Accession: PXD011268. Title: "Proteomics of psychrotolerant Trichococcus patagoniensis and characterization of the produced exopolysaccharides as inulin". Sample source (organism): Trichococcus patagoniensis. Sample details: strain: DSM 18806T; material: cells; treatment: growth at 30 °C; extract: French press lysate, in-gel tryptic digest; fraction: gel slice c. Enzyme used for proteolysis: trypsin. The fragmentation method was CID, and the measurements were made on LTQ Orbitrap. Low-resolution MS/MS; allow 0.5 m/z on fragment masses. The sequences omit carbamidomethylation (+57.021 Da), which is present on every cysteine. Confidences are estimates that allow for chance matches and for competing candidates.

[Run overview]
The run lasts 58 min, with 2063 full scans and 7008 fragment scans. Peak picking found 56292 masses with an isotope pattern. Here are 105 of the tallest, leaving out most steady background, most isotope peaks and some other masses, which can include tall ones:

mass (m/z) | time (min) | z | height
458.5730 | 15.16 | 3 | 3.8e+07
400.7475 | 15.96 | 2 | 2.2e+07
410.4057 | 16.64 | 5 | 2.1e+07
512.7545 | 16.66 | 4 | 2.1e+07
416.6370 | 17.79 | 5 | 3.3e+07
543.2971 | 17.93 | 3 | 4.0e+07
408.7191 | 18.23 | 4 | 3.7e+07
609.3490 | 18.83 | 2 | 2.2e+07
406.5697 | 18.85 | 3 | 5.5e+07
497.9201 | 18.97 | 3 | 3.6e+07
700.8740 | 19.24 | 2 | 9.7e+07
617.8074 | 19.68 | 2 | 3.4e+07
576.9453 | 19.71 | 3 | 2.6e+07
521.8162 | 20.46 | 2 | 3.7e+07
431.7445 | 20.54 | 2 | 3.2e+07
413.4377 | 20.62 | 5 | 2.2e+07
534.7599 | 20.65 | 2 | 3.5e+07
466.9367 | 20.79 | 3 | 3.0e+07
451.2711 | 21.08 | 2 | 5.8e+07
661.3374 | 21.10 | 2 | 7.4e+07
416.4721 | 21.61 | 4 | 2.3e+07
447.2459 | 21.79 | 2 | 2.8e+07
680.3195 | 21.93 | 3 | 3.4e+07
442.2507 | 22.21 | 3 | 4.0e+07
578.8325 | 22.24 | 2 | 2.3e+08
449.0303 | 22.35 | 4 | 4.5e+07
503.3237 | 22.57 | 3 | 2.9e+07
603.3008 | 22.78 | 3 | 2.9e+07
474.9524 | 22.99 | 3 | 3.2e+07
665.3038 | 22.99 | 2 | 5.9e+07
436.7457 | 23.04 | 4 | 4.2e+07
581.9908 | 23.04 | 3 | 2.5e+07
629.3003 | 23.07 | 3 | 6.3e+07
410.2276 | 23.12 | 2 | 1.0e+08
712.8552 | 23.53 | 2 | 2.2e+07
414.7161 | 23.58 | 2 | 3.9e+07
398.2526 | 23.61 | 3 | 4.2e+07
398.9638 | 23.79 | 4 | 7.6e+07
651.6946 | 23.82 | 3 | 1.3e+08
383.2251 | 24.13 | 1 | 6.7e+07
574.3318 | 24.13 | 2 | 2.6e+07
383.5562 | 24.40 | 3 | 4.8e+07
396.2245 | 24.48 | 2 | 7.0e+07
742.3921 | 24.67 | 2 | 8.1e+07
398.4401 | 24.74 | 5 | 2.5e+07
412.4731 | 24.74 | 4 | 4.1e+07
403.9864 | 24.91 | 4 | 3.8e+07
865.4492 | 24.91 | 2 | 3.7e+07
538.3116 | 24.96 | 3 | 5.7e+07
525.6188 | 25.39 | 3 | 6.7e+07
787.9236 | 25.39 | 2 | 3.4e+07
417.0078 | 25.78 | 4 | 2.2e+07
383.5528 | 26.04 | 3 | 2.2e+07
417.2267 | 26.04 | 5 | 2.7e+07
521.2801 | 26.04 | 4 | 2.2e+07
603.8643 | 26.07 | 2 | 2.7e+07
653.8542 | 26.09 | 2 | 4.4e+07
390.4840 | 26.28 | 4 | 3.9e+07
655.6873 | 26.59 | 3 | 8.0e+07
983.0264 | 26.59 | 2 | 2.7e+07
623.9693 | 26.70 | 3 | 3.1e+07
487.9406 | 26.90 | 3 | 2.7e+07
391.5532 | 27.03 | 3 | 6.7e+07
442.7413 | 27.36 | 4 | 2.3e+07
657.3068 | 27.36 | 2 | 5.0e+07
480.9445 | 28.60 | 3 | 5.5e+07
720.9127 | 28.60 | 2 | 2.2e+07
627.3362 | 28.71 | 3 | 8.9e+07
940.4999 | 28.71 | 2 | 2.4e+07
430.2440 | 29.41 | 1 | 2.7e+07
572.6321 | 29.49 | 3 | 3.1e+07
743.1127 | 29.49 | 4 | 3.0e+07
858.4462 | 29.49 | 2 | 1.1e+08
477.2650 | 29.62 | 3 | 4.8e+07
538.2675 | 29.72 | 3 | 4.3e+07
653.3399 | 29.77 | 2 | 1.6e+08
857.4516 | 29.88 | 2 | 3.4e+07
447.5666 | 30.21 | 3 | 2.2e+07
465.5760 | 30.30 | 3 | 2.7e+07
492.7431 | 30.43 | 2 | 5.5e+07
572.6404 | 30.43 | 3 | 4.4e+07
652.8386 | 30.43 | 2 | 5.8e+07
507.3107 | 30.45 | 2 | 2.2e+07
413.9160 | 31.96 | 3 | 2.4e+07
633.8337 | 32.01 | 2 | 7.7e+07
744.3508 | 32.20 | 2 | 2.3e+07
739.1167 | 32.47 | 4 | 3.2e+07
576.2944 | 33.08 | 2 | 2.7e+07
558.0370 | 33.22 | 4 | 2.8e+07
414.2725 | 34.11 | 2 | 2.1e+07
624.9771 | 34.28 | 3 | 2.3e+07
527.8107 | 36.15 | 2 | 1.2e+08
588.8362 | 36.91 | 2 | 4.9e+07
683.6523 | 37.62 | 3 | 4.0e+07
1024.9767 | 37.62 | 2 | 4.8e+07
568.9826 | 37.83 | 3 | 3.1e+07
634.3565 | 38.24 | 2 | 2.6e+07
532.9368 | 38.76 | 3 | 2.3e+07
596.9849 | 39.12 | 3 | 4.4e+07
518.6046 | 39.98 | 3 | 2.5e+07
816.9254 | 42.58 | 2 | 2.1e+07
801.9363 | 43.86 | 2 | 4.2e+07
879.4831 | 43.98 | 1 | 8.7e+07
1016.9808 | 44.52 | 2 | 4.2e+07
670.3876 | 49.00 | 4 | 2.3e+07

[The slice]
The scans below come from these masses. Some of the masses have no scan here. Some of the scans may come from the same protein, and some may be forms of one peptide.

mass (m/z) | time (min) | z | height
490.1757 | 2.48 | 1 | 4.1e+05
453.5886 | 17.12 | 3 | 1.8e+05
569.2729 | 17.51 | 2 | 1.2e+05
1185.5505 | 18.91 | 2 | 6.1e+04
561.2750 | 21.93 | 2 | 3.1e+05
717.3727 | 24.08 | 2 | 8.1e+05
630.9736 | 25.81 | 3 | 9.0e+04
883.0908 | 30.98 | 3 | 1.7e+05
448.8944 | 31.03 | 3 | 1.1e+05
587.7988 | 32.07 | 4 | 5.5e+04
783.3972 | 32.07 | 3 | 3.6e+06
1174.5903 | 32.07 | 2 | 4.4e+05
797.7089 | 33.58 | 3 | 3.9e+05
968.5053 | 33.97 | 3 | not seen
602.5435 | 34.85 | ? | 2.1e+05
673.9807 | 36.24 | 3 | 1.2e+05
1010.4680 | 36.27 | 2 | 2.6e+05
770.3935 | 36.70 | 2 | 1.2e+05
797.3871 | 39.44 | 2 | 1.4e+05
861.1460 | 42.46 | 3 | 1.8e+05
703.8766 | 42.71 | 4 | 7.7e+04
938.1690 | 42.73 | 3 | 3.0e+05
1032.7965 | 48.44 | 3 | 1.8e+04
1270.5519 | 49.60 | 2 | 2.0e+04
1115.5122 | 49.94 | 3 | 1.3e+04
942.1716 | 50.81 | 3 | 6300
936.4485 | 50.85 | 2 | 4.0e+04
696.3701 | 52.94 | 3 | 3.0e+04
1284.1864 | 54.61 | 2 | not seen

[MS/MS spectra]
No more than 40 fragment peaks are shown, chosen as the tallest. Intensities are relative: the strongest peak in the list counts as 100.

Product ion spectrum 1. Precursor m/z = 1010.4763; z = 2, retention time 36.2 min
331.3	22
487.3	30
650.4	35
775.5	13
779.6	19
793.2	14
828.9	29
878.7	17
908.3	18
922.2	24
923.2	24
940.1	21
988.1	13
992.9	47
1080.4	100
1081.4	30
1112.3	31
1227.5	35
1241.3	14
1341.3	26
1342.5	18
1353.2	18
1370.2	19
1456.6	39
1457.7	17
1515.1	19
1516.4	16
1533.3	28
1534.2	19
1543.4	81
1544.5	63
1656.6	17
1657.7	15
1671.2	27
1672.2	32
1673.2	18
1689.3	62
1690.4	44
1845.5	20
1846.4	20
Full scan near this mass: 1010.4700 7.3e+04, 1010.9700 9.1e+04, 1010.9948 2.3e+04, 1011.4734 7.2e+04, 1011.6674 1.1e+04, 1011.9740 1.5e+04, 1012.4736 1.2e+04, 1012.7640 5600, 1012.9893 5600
Peak assignments: 1080.4 (y10) | 1543.4 (y14) | 1544.5 (y14 iso1) | 1689.3 (b15) | 1690.4 (b15 iso1) | 1456.6 (y13) | 1227.5 (y11) | 650.4 (y6) | 1112.3 (b10) | 487.3 (y5) | 1081.4 (y10 iso1) | 828.9 (y15(2+)) | 1533.3 (b13) | 1341.3 (y12) | 922.2 (b8-H2O) | 940.1 (b8) | 1846.4 (b17 iso1) | 1845.5 (b17) | 1370.2 (b12) | 1534.2 (b13 iso1) | 1353.2 (b12-NH3) | 908.3 (y8) | 1457.7 (y13 iso1) | 878.7 (y16(2+)) | 1656.6 (y15) | 1516.4 (b13-NH3) | 1657.7 (y15 iso1) | 1241.3 (b11) | 793.2 (b7)
Candidate: YTVLSDNFGDEEYGVGVR
ID confidence: very high
Not ruled out: nothing close
From: Amino acid ABC transporter substrate-binding protein (PAAT family) (C8U37_101157, A0A2T5IR72)

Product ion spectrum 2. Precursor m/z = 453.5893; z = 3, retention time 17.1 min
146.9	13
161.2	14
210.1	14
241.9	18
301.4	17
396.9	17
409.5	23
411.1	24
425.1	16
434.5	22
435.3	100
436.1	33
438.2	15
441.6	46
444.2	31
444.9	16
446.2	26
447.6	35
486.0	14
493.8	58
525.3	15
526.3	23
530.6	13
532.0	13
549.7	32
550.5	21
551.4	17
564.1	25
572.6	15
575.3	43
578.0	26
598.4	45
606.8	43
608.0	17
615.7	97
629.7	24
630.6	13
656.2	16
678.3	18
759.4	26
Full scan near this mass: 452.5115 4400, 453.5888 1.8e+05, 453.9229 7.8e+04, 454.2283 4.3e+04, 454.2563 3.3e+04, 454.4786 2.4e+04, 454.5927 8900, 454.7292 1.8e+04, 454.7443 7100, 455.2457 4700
Peak assignments: 615.7 (y11(2+)) | 493.8 (y9(2+)) | 606.8 (b11(2+)) | 575.3 (y5) | 447.6 (precursor-H2O(3+)) | 549.7 (b10(2+)) | 444.2 (y8(2+)) | 446.2 (y4) | 411.1 (y11(3+)) | 526.3 (b5-NH3) | 656.2 (b6) | 525.3 (b5-H2O) | 146.9 (y1)
Candidate: KEDVALKEAIDK
ID confidence: very high
Not ruled out: nothing close
From: Amino acid ABC transporter substrate-binding protein (PAAT family) (C8U37_101157, A0A2T5IR72)

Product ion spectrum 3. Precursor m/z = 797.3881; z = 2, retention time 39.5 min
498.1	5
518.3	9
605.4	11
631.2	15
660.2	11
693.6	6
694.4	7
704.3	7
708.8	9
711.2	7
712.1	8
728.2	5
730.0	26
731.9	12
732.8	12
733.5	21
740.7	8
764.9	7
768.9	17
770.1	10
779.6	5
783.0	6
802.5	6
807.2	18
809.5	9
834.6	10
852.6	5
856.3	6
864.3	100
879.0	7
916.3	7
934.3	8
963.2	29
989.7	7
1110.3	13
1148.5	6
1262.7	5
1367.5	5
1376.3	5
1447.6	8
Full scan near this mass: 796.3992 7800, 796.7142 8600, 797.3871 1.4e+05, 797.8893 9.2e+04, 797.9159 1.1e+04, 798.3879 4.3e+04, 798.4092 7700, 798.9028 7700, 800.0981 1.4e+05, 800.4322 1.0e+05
Peak assignments: 864.3 (y8) | 963.2 (y9) | 730.0 (b7) | 807.2 (y7) | 631.2 (b6) | 660.2 (y6) | 518.3 (b5) | 1447.6 (b14) | 934.3 (b9) | 712.1 (b7-H2O) | 916.3 (b9-H2O) | 1148.5 (b11) | 1376.3 (b13) | 1262.7 (y12)
Candidate: DESGEIVGFDVDLAK
ID confidence: very high
Not ruled out: nothing close
From: Amino acid ABC transporter substrate-binding protein (PAAT family) (C8U37_101157, A0A2T5IR72)

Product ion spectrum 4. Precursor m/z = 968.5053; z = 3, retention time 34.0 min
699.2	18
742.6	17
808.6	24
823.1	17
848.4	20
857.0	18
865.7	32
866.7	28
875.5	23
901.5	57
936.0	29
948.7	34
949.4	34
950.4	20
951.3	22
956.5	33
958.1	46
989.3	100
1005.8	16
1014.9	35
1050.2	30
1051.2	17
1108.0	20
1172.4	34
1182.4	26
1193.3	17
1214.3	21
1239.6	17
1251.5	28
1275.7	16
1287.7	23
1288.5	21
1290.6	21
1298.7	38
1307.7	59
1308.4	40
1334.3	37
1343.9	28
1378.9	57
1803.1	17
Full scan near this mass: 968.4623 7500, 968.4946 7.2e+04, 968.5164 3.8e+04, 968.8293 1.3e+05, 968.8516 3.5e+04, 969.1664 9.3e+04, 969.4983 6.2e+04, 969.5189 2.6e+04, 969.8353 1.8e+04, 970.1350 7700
Peak assignments: 989.3 (y10) | 1307.7 (b27(2+)) | 901.5 (b19(2+)) | 1378.9 (b29(2+)) | 958.1 (b20(2+)) | 1014.9 (b21(2+)) | 1172.4 (b24(2+)) | 865.7 (b18(2+)) | 1050.2 (b22(2+)) | 1343.9 (b28(2+)) | 1251.5 (b26(2+)) | 1182.4 (b12) | 808.6 (b17(2+)) | 875.5 (y9) | 1214.3 (b25-H2O(2+) or b25-NH3(2+)) | 1108.0 (b23(2+)) | 699.2 (b15(2+)) | 857.0 (b18-H2O(2+)) | 1239.6 (b13)
Candidate: ADLAGKVVATQQGSAAFDAINADETGIAAK
ID confidence: very high
Not ruled out: nothing close
From: Amino acid ABC transporter substrate-binding protein (PAAT family) (C8U37_101157, A0A2T5IR72)

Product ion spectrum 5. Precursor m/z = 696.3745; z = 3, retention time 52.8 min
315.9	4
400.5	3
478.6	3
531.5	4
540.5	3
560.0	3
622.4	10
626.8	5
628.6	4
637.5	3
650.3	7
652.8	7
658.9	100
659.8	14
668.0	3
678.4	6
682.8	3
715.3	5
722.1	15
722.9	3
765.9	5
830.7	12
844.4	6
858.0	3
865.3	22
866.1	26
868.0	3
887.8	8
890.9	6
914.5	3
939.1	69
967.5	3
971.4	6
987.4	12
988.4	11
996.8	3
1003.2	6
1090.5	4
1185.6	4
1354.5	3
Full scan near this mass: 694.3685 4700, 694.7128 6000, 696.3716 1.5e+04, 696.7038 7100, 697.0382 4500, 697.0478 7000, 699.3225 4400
Peak assignments: 658.9 (y17(3+)) | 939.1 (y16(2+)) | 865.3 (y15(2+)) | 722.1 (y12(2+)) | 987.4 (y17(2+)) | 622.4 (b11(2+)) | 844.4 (y7) | 715.3 (y6) | 914.5 (b16(2+))
Candidate: IPFAESEEVLQEAIDRIK
ID confidence: very high
Not ruled out: nothing close
From: Aminotransferase (C8U37_10385, A0A2T5IPI4)

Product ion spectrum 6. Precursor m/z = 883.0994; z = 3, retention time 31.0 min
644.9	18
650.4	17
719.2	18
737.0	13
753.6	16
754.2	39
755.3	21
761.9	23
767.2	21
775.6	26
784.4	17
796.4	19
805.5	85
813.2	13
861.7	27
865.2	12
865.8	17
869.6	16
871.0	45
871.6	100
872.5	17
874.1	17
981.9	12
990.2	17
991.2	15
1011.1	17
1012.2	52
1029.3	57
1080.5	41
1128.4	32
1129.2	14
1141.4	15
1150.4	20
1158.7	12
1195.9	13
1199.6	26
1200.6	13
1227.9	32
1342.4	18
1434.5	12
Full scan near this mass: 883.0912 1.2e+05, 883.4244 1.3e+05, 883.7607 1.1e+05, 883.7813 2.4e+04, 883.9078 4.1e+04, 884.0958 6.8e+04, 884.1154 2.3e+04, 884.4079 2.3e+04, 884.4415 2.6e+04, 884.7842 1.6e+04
Compared with scan 1, this peptide measures about 627.34 Da heavier. The peaks in common include that scan's y6, y10 and y11.
Peak assignments: 1080.5 (y10) | 1227.9 (y11) | 775.6 (b14-H2O(2+)) | 644.9 (b12-H2O(2+)) | 784.4 (b14(2+)) | 650.4 (y6) | 869.6 (y16-H2O(2+)) | 813.2 (b15(2+)) | 1195.9 (y22(2+))
Candidate: QKGEGKYTVLSDNFGDEEYGVGVR
ID confidence: high
Not ruled out: nothing close
From: Amino acid ABC transporter substrate-binding protein (PAAT family) (C8U37_101157, A0A2T5IR72)

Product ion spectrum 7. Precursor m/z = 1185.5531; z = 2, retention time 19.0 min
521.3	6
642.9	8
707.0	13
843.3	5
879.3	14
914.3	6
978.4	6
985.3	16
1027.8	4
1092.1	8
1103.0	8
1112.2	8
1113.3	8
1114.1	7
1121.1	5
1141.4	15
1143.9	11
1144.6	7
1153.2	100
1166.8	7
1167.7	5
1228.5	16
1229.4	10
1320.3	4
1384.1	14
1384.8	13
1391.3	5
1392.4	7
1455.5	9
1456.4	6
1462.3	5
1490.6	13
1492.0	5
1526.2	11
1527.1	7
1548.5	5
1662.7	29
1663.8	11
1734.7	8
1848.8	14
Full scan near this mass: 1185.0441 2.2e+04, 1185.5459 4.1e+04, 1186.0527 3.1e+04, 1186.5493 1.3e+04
Peak assignments: none
Candidate: no reliable match

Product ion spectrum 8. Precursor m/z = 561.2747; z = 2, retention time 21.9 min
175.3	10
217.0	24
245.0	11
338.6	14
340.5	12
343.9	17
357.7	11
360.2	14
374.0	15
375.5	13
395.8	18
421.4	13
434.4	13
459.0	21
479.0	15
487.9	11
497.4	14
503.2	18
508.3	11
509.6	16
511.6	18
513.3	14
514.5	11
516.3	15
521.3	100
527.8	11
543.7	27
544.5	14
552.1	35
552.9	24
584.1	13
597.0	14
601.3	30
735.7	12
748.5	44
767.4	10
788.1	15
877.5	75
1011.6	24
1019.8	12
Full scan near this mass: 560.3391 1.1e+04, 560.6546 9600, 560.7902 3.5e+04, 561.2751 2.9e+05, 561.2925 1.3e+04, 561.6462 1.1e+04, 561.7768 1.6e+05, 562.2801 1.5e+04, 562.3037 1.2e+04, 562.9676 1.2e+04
Peak assignments: 521.3 (y4) | 877.5 (y7) | 748.5 (y6) | 552.1 (precursor-H2O(2+)) | 601.3 (b5) | 217.0 (a2) | 503.2 (y4-H2O) | 374.0 (b3) | 434.4 (y3) | 245.0 (b2) | 175.3 (y1)
Candidate: IMENISCVR
ID confidence: very high
Not ruled out: nothing close
From: Methylenetetrahydrofolate reductase (C8U37_12423, A0A2T5IBA6)

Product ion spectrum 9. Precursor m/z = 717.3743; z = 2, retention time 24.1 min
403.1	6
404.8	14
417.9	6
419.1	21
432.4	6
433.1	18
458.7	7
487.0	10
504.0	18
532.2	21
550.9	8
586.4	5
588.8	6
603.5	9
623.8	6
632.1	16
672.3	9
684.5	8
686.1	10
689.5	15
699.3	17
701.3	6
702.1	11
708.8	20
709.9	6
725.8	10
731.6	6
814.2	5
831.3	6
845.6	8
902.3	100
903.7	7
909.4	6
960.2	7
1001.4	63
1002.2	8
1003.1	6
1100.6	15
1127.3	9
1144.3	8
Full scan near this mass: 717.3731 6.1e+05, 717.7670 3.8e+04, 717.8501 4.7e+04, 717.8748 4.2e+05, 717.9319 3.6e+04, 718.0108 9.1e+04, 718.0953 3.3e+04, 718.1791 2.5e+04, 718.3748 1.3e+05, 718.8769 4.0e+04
Peak assignments: 902.3 (y8) | 1001.4 (y9) | 532.2 (b5) | 433.1 (b4) | 632.1 (y11(2+)) | 1100.6 (y10) | 1127.3 (b11-NH3) | 550.9 (y10(2+)) | 831.3 (b8) | 403.1 (y3)
Candidate: IGYVVGNQEAIDR
ID confidence: very high
Not ruled out: nothing close
From: Aminotransferase (C8U37_10385, A0A2T5IPI4)

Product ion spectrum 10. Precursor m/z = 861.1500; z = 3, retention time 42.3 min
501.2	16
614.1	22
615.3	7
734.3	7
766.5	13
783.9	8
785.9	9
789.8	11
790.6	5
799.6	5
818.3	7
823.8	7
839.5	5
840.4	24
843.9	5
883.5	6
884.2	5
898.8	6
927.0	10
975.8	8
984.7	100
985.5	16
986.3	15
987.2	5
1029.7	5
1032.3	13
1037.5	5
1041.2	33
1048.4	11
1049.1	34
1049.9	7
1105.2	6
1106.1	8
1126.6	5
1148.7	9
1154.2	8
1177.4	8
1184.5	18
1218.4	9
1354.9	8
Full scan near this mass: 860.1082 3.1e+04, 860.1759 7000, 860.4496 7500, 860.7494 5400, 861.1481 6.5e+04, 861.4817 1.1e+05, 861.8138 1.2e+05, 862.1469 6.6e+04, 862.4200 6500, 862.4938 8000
Peak assignments: 984.7 (y18(2+) or b19(2+)) | 1049.1 (y19(2+)) | 1041.2 (b20(2+)) | 614.1 (y5 or b6) | 1184.5 (y22(2+)) | 501.2 (y4) | 1032.3 (b20-H2O(2+) or b20-NH3(2+)) | 927.0 (y17(2+) or b18(2+)) | 1218.4 (b23(2+)) | 785.9 (y7) | 1148.7 (y21(2+)) | 1105.2 (y20(2+)) | 883.5 (y16(2+)) | 1037.5 (y9-H2O) | 1126.6 (y10)
Candidate: TLASIKDSGIENILALRGDIPQEK
ID confidence: very high
Not ruled out: nothing close
From: Methylenetetrahydrofolate reductase (C8U37_12423, A0A2T5IBA6)

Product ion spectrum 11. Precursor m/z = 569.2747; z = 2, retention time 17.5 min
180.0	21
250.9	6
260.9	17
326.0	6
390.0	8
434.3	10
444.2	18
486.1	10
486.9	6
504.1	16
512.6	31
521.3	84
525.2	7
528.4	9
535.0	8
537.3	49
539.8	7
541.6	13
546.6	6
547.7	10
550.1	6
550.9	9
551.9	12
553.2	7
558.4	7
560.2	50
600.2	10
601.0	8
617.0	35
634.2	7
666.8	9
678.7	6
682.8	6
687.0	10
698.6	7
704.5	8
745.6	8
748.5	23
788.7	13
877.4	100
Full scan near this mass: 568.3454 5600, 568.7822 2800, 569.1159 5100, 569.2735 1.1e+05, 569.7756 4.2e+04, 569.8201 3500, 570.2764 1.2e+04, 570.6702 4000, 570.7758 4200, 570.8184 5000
Relative to scan 8, this peptide measures about 16.00 Da heavier. The peaks in common include that scan's y3, y4, y6 and y7. Moved by the same mass: that scan's b2 to 260.9, b3 to 390.0, b5 to 617.0.
Peak assignments: 877.4 (y7) | 521.3 (y4) | 560.2 (precursor-H2O(2+)) | 617.0 (b5) | 512.6 (y8(2+)) | 748.5 (y6) | 260.9 (b2) | 504.1 (b4) | 486.1 (b4-H2O) | 600.2 (b5-NH3) | 434.3 (y3) | 390.0 (b3) | 634.2 (y5)
Candidate: IM(ox)ENISCVR
ID confidence: very high
Not ruled out: nothing close
From: Methylenetetrahydrofolate reductase (C8U37_12423, A0A2T5IBA6)

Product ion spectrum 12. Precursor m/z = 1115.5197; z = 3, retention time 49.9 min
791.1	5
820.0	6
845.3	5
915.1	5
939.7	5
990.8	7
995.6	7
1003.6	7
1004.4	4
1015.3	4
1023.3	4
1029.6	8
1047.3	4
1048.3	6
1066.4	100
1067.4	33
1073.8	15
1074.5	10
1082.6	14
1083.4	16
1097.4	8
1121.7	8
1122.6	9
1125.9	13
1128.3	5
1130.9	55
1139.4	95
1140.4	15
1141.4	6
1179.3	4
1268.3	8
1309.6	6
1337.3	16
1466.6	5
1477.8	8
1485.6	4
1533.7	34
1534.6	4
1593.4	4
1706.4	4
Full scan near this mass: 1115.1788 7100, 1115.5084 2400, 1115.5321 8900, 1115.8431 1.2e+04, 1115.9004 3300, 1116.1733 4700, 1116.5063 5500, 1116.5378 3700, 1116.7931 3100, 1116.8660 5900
Peak assignments: none
Candidate: no reliable match

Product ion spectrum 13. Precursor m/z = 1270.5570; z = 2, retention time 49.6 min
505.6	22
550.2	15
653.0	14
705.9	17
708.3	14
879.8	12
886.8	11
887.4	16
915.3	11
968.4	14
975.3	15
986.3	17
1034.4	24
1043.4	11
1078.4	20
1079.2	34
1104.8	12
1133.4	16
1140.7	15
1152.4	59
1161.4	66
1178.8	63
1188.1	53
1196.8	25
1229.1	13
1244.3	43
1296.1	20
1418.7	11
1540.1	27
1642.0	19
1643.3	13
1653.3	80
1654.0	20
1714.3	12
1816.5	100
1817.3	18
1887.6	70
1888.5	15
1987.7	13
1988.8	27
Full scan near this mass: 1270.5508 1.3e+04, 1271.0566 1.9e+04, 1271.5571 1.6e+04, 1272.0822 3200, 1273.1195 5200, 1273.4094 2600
Peak assignments: 1816.5 (b15) | 1653.3 (b14) | 1887.6 (b16) | 1161.4 (b19(2+)) | 1178.8 (y19(2+)) | 1188.1 (b20-H2O(2+)) | 1244.3 (y10) | 1988.8 (b17) | 1196.8 (b20(2+)) | 1817.3 (b15 iso1) | 887.4 (y7) | 1133.4 (b10) | 1888.5 (b16 iso1) | 975.3 (b8) | 653.0 (y5)
Candidate: ALNEM(ox)REDGTYDEIYATWFAE
ID confidence: very high
Not ruled out: nothing close
From: Amino acid ABC transporter substrate-binding protein (PAAT family) (C8U37_101157, A0A2T5IR72)

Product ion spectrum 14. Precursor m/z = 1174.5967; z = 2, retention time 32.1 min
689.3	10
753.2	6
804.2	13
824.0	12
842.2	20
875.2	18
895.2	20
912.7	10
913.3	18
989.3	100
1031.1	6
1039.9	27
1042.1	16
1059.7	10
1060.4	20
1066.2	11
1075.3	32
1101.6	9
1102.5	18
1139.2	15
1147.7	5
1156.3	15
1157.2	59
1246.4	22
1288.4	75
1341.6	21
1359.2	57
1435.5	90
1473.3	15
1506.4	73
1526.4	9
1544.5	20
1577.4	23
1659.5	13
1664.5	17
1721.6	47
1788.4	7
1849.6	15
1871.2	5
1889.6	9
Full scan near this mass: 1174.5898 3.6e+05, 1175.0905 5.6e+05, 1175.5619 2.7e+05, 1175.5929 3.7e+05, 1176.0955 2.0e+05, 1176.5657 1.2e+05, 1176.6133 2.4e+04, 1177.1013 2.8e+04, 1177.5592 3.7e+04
Peak assignments: 989.3 (y10) | 1435.5 (y14) | 1288.4 (y13) | 1506.4 (y15) | 1157.2 (b12-H2O) | 1721.6 (y18) | 1075.3 (y22(2+)) | 1039.9 (y21(2+)) | 1577.4 (y16) | 1246.4 (b13) | 1341.6 (b14-H2O) | 1544.5 (b16) | 842.2 (b9) | 1060.4 (b11) | 895.2 (b10-H2O) | 875.2 (y9) | 913.3 (b10) | 1102.5 (y11) | 1664.5 (y17) | 1849.6 (y19) | 1156.3 (y12-NH3) | 1473.3 (b15) | 1659.5 (b17) | 804.2 (y8) | 824.0 (b9-H2O) | 689.3 (y7) | 1889.6 (b19) | 1526.4 (b16-H2O) | 1788.4 (b18) | 753.2 (b8-H2O)
Candidate: VVATQQGSAAFDAINADETGIAAK
ID confidence: very high
Not ruled out: nothing close
From: Amino acid ABC transporter substrate-binding protein (PAAT family) (C8U37_101157, A0A2T5IR72)

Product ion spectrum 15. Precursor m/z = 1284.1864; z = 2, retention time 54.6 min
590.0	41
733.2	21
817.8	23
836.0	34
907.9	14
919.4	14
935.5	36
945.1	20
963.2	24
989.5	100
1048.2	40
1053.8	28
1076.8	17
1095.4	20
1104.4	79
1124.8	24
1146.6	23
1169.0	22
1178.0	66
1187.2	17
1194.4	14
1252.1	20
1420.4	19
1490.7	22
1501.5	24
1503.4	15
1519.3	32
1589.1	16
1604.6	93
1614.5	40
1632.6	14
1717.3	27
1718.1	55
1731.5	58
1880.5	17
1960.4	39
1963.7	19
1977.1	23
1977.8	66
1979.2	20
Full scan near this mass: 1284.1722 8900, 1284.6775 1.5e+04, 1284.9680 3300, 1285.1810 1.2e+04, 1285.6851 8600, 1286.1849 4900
Peak assignments: 989.5 (y18(2+)) | 1604.6 (y15) | 1104.4 (y20(2+)) | 1977.8 (y18) | 1178.0 (y21(2+)) | 1731.5 (b15) | 590.0 (b5) | 1048.2 (y10) | 1614.5 (b14-H2O) | 836.0 (y8) | 1519.3 (b13) | 1053.8 (y19(2+)) | 1501.5 (b13-H2O) | 963.2 (b8) | 1169.0 (y21-H2O(2+)) | 1490.7 (y14) | 1095.4 (y20-H2O(2+)) | 945.1 (b8-H2O) | 1963.7 (b17) | 1880.5 (y17) | 1632.6 (b14)
Candidate: VLFTEPYLNNSQIIVTMADSAIK
ID confidence: very high
Not ruled out: nothing close
From: Amino acid ABC transporter substrate-binding protein (PAAT family) (C8U37_101157, A0A2T5IR72)

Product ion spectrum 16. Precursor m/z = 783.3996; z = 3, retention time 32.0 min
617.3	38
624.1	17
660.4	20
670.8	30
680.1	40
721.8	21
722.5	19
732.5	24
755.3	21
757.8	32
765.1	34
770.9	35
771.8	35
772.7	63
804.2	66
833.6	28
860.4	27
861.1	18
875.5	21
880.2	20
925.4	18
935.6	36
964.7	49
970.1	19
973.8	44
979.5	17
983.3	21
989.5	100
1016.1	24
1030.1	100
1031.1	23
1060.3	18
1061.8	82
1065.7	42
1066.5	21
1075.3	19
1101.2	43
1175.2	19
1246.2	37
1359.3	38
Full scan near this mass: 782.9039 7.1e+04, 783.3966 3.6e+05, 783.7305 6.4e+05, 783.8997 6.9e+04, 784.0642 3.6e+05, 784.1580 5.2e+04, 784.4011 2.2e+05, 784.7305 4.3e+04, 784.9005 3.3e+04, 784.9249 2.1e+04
Same neutral mass as scan 14, at another charge and at about the same time. Recurring here: scan 14's b11, b13, y8 and y22(2+).
Peak assignments: 989.5 (y20(2+)) | 1030.1 (b21(2+)) | 804.2 (y8) | 772.7 (b16(2+)) | 964.7 (b20-H2O(2+)) | 973.8 (b20(2+)) | 1101.2 (b23(2+)) | 1065.7 (b22(2+)) | 680.1 (b14(2+)) | 1359.3 (b14) | 1246.2 (b13) | 1175.2 (b12) | 1075.3 (y22(2+)) | 1060.3 (b11) | 925.4 (y19(2+)) | 861.1 (y18(2+)) | 624.1 (b13(2+))
Candidate: VVATQQGSAAFDAINADETGIAAK
ID confidence: high
Not ruled out: nothing close
From: Amino acid ABC transporter substrate-binding protein (PAAT family) (C8U37_101157, A0A2T5IR72)

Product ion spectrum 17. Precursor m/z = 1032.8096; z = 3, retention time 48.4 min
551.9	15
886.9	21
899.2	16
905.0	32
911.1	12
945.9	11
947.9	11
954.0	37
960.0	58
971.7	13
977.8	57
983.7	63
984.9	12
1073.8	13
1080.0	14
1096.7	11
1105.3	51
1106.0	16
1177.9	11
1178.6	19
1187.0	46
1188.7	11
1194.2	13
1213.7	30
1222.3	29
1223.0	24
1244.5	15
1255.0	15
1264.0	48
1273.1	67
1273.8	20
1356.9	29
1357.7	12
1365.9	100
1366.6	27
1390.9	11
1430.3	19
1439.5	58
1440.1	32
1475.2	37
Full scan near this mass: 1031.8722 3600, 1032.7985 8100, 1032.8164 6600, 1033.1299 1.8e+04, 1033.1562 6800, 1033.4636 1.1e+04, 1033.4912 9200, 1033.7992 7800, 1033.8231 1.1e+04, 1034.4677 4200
Against scan 13, this peptide measures about 556.31 Da heavier. Recurring here: scan 13's y10. Moved by the same mass, divided by the ion's charge: that scan's b19(2+) to 1439.5 (b24(2+) here), b20(2+) to 1475.2 (b25(2+) here).
Peak assignments: 1365.9 (b23(2+)) | 1273.1 (b22(2+)) | 983.7 (y16(2+)) | 1439.5 (b24(2+)) | 1105.3 (b19(2+)) | 1264.0 (b22-H2O(2+)) | 1187.0 (b20(2+)) | 1475.2 (b25(2+)) | 1213.7 (b21-H2O(2+)) | 1223.0 (b21(2+)) | 1244.5 (y10) | 911.1 (b23(3+)) | 1096.7 (b19-H2O(2+))
Candidate: EAIDKALNEM(ox)REDGTYDEIYATWFAE
ID confidence: high
Not ruled out: nothing close
From: Amino acid ABC transporter substrate-binding protein (PAAT family) (C8U37_101157, A0A2T5IR72)

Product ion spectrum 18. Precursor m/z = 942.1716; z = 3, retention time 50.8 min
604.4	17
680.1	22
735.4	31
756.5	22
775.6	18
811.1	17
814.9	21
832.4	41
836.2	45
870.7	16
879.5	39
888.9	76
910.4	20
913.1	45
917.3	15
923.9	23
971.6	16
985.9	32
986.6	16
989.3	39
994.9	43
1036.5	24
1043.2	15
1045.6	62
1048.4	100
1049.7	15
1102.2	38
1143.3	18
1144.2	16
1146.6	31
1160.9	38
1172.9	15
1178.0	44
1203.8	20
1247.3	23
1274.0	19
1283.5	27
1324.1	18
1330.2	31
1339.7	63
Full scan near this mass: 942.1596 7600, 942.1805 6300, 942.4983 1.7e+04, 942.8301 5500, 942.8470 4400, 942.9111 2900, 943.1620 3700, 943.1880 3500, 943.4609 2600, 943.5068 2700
Against scan 15, the neutral mass is about 257.13 Da heavier. The peaks in common include scan 15's y8, y10, y18(2+) and y21(2+).
Peak assignments: 1048.4 (y10) | 888.9 (b15(2+)) | 1339.7 (b24(2+)) | 1045.6 (b18(2+)) | 836.2 (y8) | 1178.0 (y21(2+)) | 994.9 (b17(2+)) | 832.4 (b14(2+)) | 989.3 (y18(2+)) | 1102.2 (b19-H2O(2+)) | 735.4 (y7) | 1146.6 (b20(2+)) | 1283.5 (b23(2+)) | 1036.5 (b18-H2O(2+)) | 1247.3 (b22(2+)) | 1274.0 (b23-H2O(2+)) | 604.4 (y6) | 917.3 (y9-H2O)
Candidate: EKVLFTEPYLNNSQIIVTMADSAIK
ID confidence: very high
Not ruled out: nothing close
From: Amino acid ABC transporter substrate-binding protein (PAAT family) (C8U37_101157, A0A2T5IR72)

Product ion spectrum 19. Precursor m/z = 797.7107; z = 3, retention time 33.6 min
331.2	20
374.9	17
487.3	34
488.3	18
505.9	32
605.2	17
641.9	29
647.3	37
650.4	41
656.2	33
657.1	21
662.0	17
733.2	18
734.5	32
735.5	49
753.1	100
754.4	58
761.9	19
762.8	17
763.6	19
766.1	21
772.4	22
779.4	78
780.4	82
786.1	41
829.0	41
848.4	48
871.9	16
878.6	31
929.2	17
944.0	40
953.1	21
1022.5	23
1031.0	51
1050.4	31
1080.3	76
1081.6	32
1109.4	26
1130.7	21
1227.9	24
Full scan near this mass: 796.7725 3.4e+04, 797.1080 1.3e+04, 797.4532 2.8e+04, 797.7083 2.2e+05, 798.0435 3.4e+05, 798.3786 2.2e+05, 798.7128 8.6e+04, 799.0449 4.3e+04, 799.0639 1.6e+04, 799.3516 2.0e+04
Compared with scan 6, this peptide measures about 256.17 Da lighter. The peaks in common include scan 6's y6 and y10. Moved by the same mass, divided by the ion's charge: that scan's b14(2+) to 656.2 (b12(2+) here).
Peak assignments: 779.4 (y7) | 1080.3 (y10) | 1031.0 (b19(2+)) | 735.5 (b7) | 848.4 (b8) | 650.4 (y6) | 829.0 (y15(2+)) | 944.0 (b17-H2O(2+)) | 647.3 (b12-H2O(2+)) | 487.3 (y5) | 656.2 (b12(2+)) | 1050.4 (b10) | 878.6 (y16(2+)) | 1109.4 (b21(2+)) | 772.4 (y14(2+)) | 953.1 (b17(2+)) | 331.2 (y3) | 763.6 (y14-H2O(2+)) | 733.2 (b14-H2O(2+)) | 605.2 (y11-H2O(2+)) | 929.2 (y17(2+))
Candidate: GEGKYTVLSDNFGDEEYGVGVR
ID confidence: very high
Not ruled out: nothing close
From: Amino acid ABC transporter substrate-binding protein (PAAT family) (C8U37_101157, A0A2T5IR72)

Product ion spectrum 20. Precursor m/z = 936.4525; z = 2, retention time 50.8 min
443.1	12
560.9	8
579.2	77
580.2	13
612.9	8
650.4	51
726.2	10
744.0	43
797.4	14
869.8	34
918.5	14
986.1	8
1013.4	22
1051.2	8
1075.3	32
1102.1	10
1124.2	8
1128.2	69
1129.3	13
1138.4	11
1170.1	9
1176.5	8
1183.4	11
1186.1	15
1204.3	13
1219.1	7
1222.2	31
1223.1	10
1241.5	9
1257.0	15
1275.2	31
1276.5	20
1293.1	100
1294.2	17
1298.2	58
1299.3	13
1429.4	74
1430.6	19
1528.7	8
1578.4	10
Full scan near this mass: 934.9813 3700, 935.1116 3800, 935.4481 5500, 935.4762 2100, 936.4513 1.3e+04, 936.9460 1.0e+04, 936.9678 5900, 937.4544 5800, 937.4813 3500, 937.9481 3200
Peak assignments: 1293.1 (b12) | 579.2 (y5) | 1429.4 (y13) | 1128.2 (y10) | 1298.2 (y12) | 650.4 (y6) | 744.0 (b7) | 1075.3 (b10) | 1222.2 (b11) | 1013.4 (y9) | 1430.6 (y13 iso1) | 1294.2 (b12 iso1) | 797.4 (y7) | 1129.3 (y10 iso1) | 1204.3 (b11-H2O) | 580.2 (y5 iso1) | 1299.3 (y12 iso1) | 443.1 (b4) | 1223.1 (b11 iso1) | 726.2 (b7-H2O) | 1578.4 (b15) | 1241.5 (y11) | 560.9 (y5-H2O) | 1528.7 (y14) | 612.9 (b6-H2O)
Candidate: ETLVMGLDDTFAPMGFK
ID confidence: very high
Not ruled out: nothing close
From: Amino acid ABC transporter substrate-binding protein (PAAT family) (C8U37_101157, A0A2T5IR72)

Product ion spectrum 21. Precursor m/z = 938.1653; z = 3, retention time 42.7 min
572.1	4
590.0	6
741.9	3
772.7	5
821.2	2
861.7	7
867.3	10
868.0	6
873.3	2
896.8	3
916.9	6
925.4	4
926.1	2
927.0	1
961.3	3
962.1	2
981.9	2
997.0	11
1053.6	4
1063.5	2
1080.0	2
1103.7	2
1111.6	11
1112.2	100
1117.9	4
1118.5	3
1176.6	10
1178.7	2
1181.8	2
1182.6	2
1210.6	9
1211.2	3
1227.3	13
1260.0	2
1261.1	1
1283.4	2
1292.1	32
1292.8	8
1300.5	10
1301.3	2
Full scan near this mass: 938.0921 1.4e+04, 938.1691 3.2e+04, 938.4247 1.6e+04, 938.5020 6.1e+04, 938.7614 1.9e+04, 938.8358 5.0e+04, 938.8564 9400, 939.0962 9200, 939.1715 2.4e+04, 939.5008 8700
Relative to scan 15, this peptide measures about 245.12 Da heavier. Shifted by that mass, divided by the ion's charge: scan 15's y18(2+) to 1112.2 (y20(2+) here), y19(2+) to 1176.6 (y21(2+) here), y20(2+) to 1227.3 (y22(2+) here), y21(2+) to 1300.5 (y23(2+) here).
Peak assignments: 1112.2 (y20(2+)) | 1292.1 (y23-H2O(2+) or y23-NH3(2+)) | 1227.3 (y22(2+)) | 1176.6 (y21(2+)) | 1300.5 (y23(2+)) | 1210.6 (b22-H2O(2+) or b22-NH3(2+)) | 925.4 (y17(2+)) | 741.9 (y20(3+))
Candidate: VLFTEPYLNNSQIIVTM(ox)ADSAIKTK
ID confidence: high
Not ruled out: nothing close
From: Amino acid ABC transporter substrate-binding protein (PAAT family) (C8U37_101157, A0A2T5IR72)

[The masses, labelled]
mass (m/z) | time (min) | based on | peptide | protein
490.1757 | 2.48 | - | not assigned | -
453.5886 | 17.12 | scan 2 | KEDVALKEAIDK | Amino acid ABC transporter substrate-binding protein (PAAT family) (A0A2T5IR72)
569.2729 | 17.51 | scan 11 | IM(ox)ENISCVR | Methylenetetrahydrofolate reductase (A0A2T5IBA6)
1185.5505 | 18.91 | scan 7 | not assigned | -
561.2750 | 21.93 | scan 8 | IMENISCVR | Methylenetetrahydrofolate reductase (A0A2T5IBA6)
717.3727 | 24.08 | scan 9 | IGYVVGNQEAIDR | Aminotransferase (A0A2T5IPI4)
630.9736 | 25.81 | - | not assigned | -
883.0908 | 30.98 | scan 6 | QKGEGKYTVLSDNFGDEEYGVGVR | Amino acid ABC transporter substrate-binding protein (PAAT family) (A0A2T5IR72)
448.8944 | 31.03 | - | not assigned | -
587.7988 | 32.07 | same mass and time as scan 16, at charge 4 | VVATQQGSAAFDAINADETGIAAK | Amino acid ABC transporter substrate-binding protein (PAAT family) (A0A2T5IR72)
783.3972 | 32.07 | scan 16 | VVATQQGSAAFDAINADETGIAAK | Amino acid ABC transporter substrate-binding protein (PAAT family) (A0A2T5IR72)
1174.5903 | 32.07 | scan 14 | VVATQQGSAAFDAINADETGIAAK | Amino acid ABC transporter substrate-binding protein (PAAT family) (A0A2T5IR72)
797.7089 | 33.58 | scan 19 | GEGKYTVLSDNFGDEEYGVGVR | Amino acid ABC transporter substrate-binding protein (PAAT family) (A0A2T5IR72)
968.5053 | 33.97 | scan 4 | ADLAGKVVATQQGSAAFDAINADETGIAAK | Amino acid ABC transporter substrate-binding protein (PAAT family) (A0A2T5IR72)
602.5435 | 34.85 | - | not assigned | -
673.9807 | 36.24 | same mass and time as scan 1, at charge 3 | YTVLSDNFGDEEYGVGVR | Amino acid ABC transporter substrate-binding protein (PAAT family) (A0A2T5IR72)
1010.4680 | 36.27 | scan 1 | YTVLSDNFGDEEYGVGVR | Amino acid ABC transporter substrate-binding protein (PAAT family) (A0A2T5IR72)
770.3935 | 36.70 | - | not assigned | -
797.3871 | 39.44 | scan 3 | DESGEIVGFDVDLAK | Amino acid ABC transporter substrate-binding protein (PAAT family) (A0A2T5IR72)
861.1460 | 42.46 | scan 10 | TLASIKDSGIENILALRGDIPQEK | Methylenetetrahydrofolate reductase (A0A2T5IBA6)
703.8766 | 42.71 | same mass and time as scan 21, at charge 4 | VLFTEPYLNNSQIIVTM(ox)ADSAIKTK | Amino acid ABC transporter substrate-binding protein (PAAT family) (A0A2T5IR72)
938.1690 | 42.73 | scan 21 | VLFTEPYLNNSQIIVTM(ox)ADSAIKTK | Amino acid ABC transporter substrate-binding protein (PAAT family) (A0A2T5IR72)
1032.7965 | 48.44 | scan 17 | EAIDKALNEM(ox)REDGTYDEIYATWFAE | Amino acid ABC transporter substrate-binding protein (PAAT family) (A0A2T5IR72)
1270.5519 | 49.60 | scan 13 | ALNEM(ox)REDGTYDEIYATWFAE | Amino acid ABC transporter substrate-binding protein (PAAT family) (A0A2T5IR72)
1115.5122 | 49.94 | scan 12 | not assigned | -
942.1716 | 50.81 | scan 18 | EKVLFTEPYLNNSQIIVTMADSAIK | Amino acid ABC transporter substrate-binding protein (PAAT family) (A0A2T5IR72)
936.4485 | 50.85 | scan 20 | ETLVMGLDDTFAPMGFK | Amino acid ABC transporter substrate-binding protein (PAAT family) (A0A2T5IR72)
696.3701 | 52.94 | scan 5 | IPFAESEEVLQEAIDRIK | Aminotransferase (A0A2T5IPI4)
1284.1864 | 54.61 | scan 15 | VLFTEPYLNNSQIIVTMADSAIK | Amino acid ABC transporter substrate-binding protein (PAAT family) (A0A2T5IR72)

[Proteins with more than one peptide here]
- Scans 1, 2, 3, 4, 6, 13, 14, 15, 16, 17, 18, 19, 20 and 21: 13 peptides of Amino acid ABC transporter substrate-binding protein (PAAT family) (C8U37_101157, A0A2T5IR72). These scans cover residues 38-69, 113-169 and 209-265 of its 265 residues.
- Scans 5 and 9: 2 peptides of Aminotransferase (C8U37_10385, A0A2T5IPI4). These scans cover residues 242-254 and 362-379 of its 389 residues.
- Scans 8, 10 and 11: 2 peptides of Methylenetetrahydrofolate reductase (C8U37_12423, A0A2T5IBA6). These scans cover residues 91-114 and 281-289 of its 299 residues.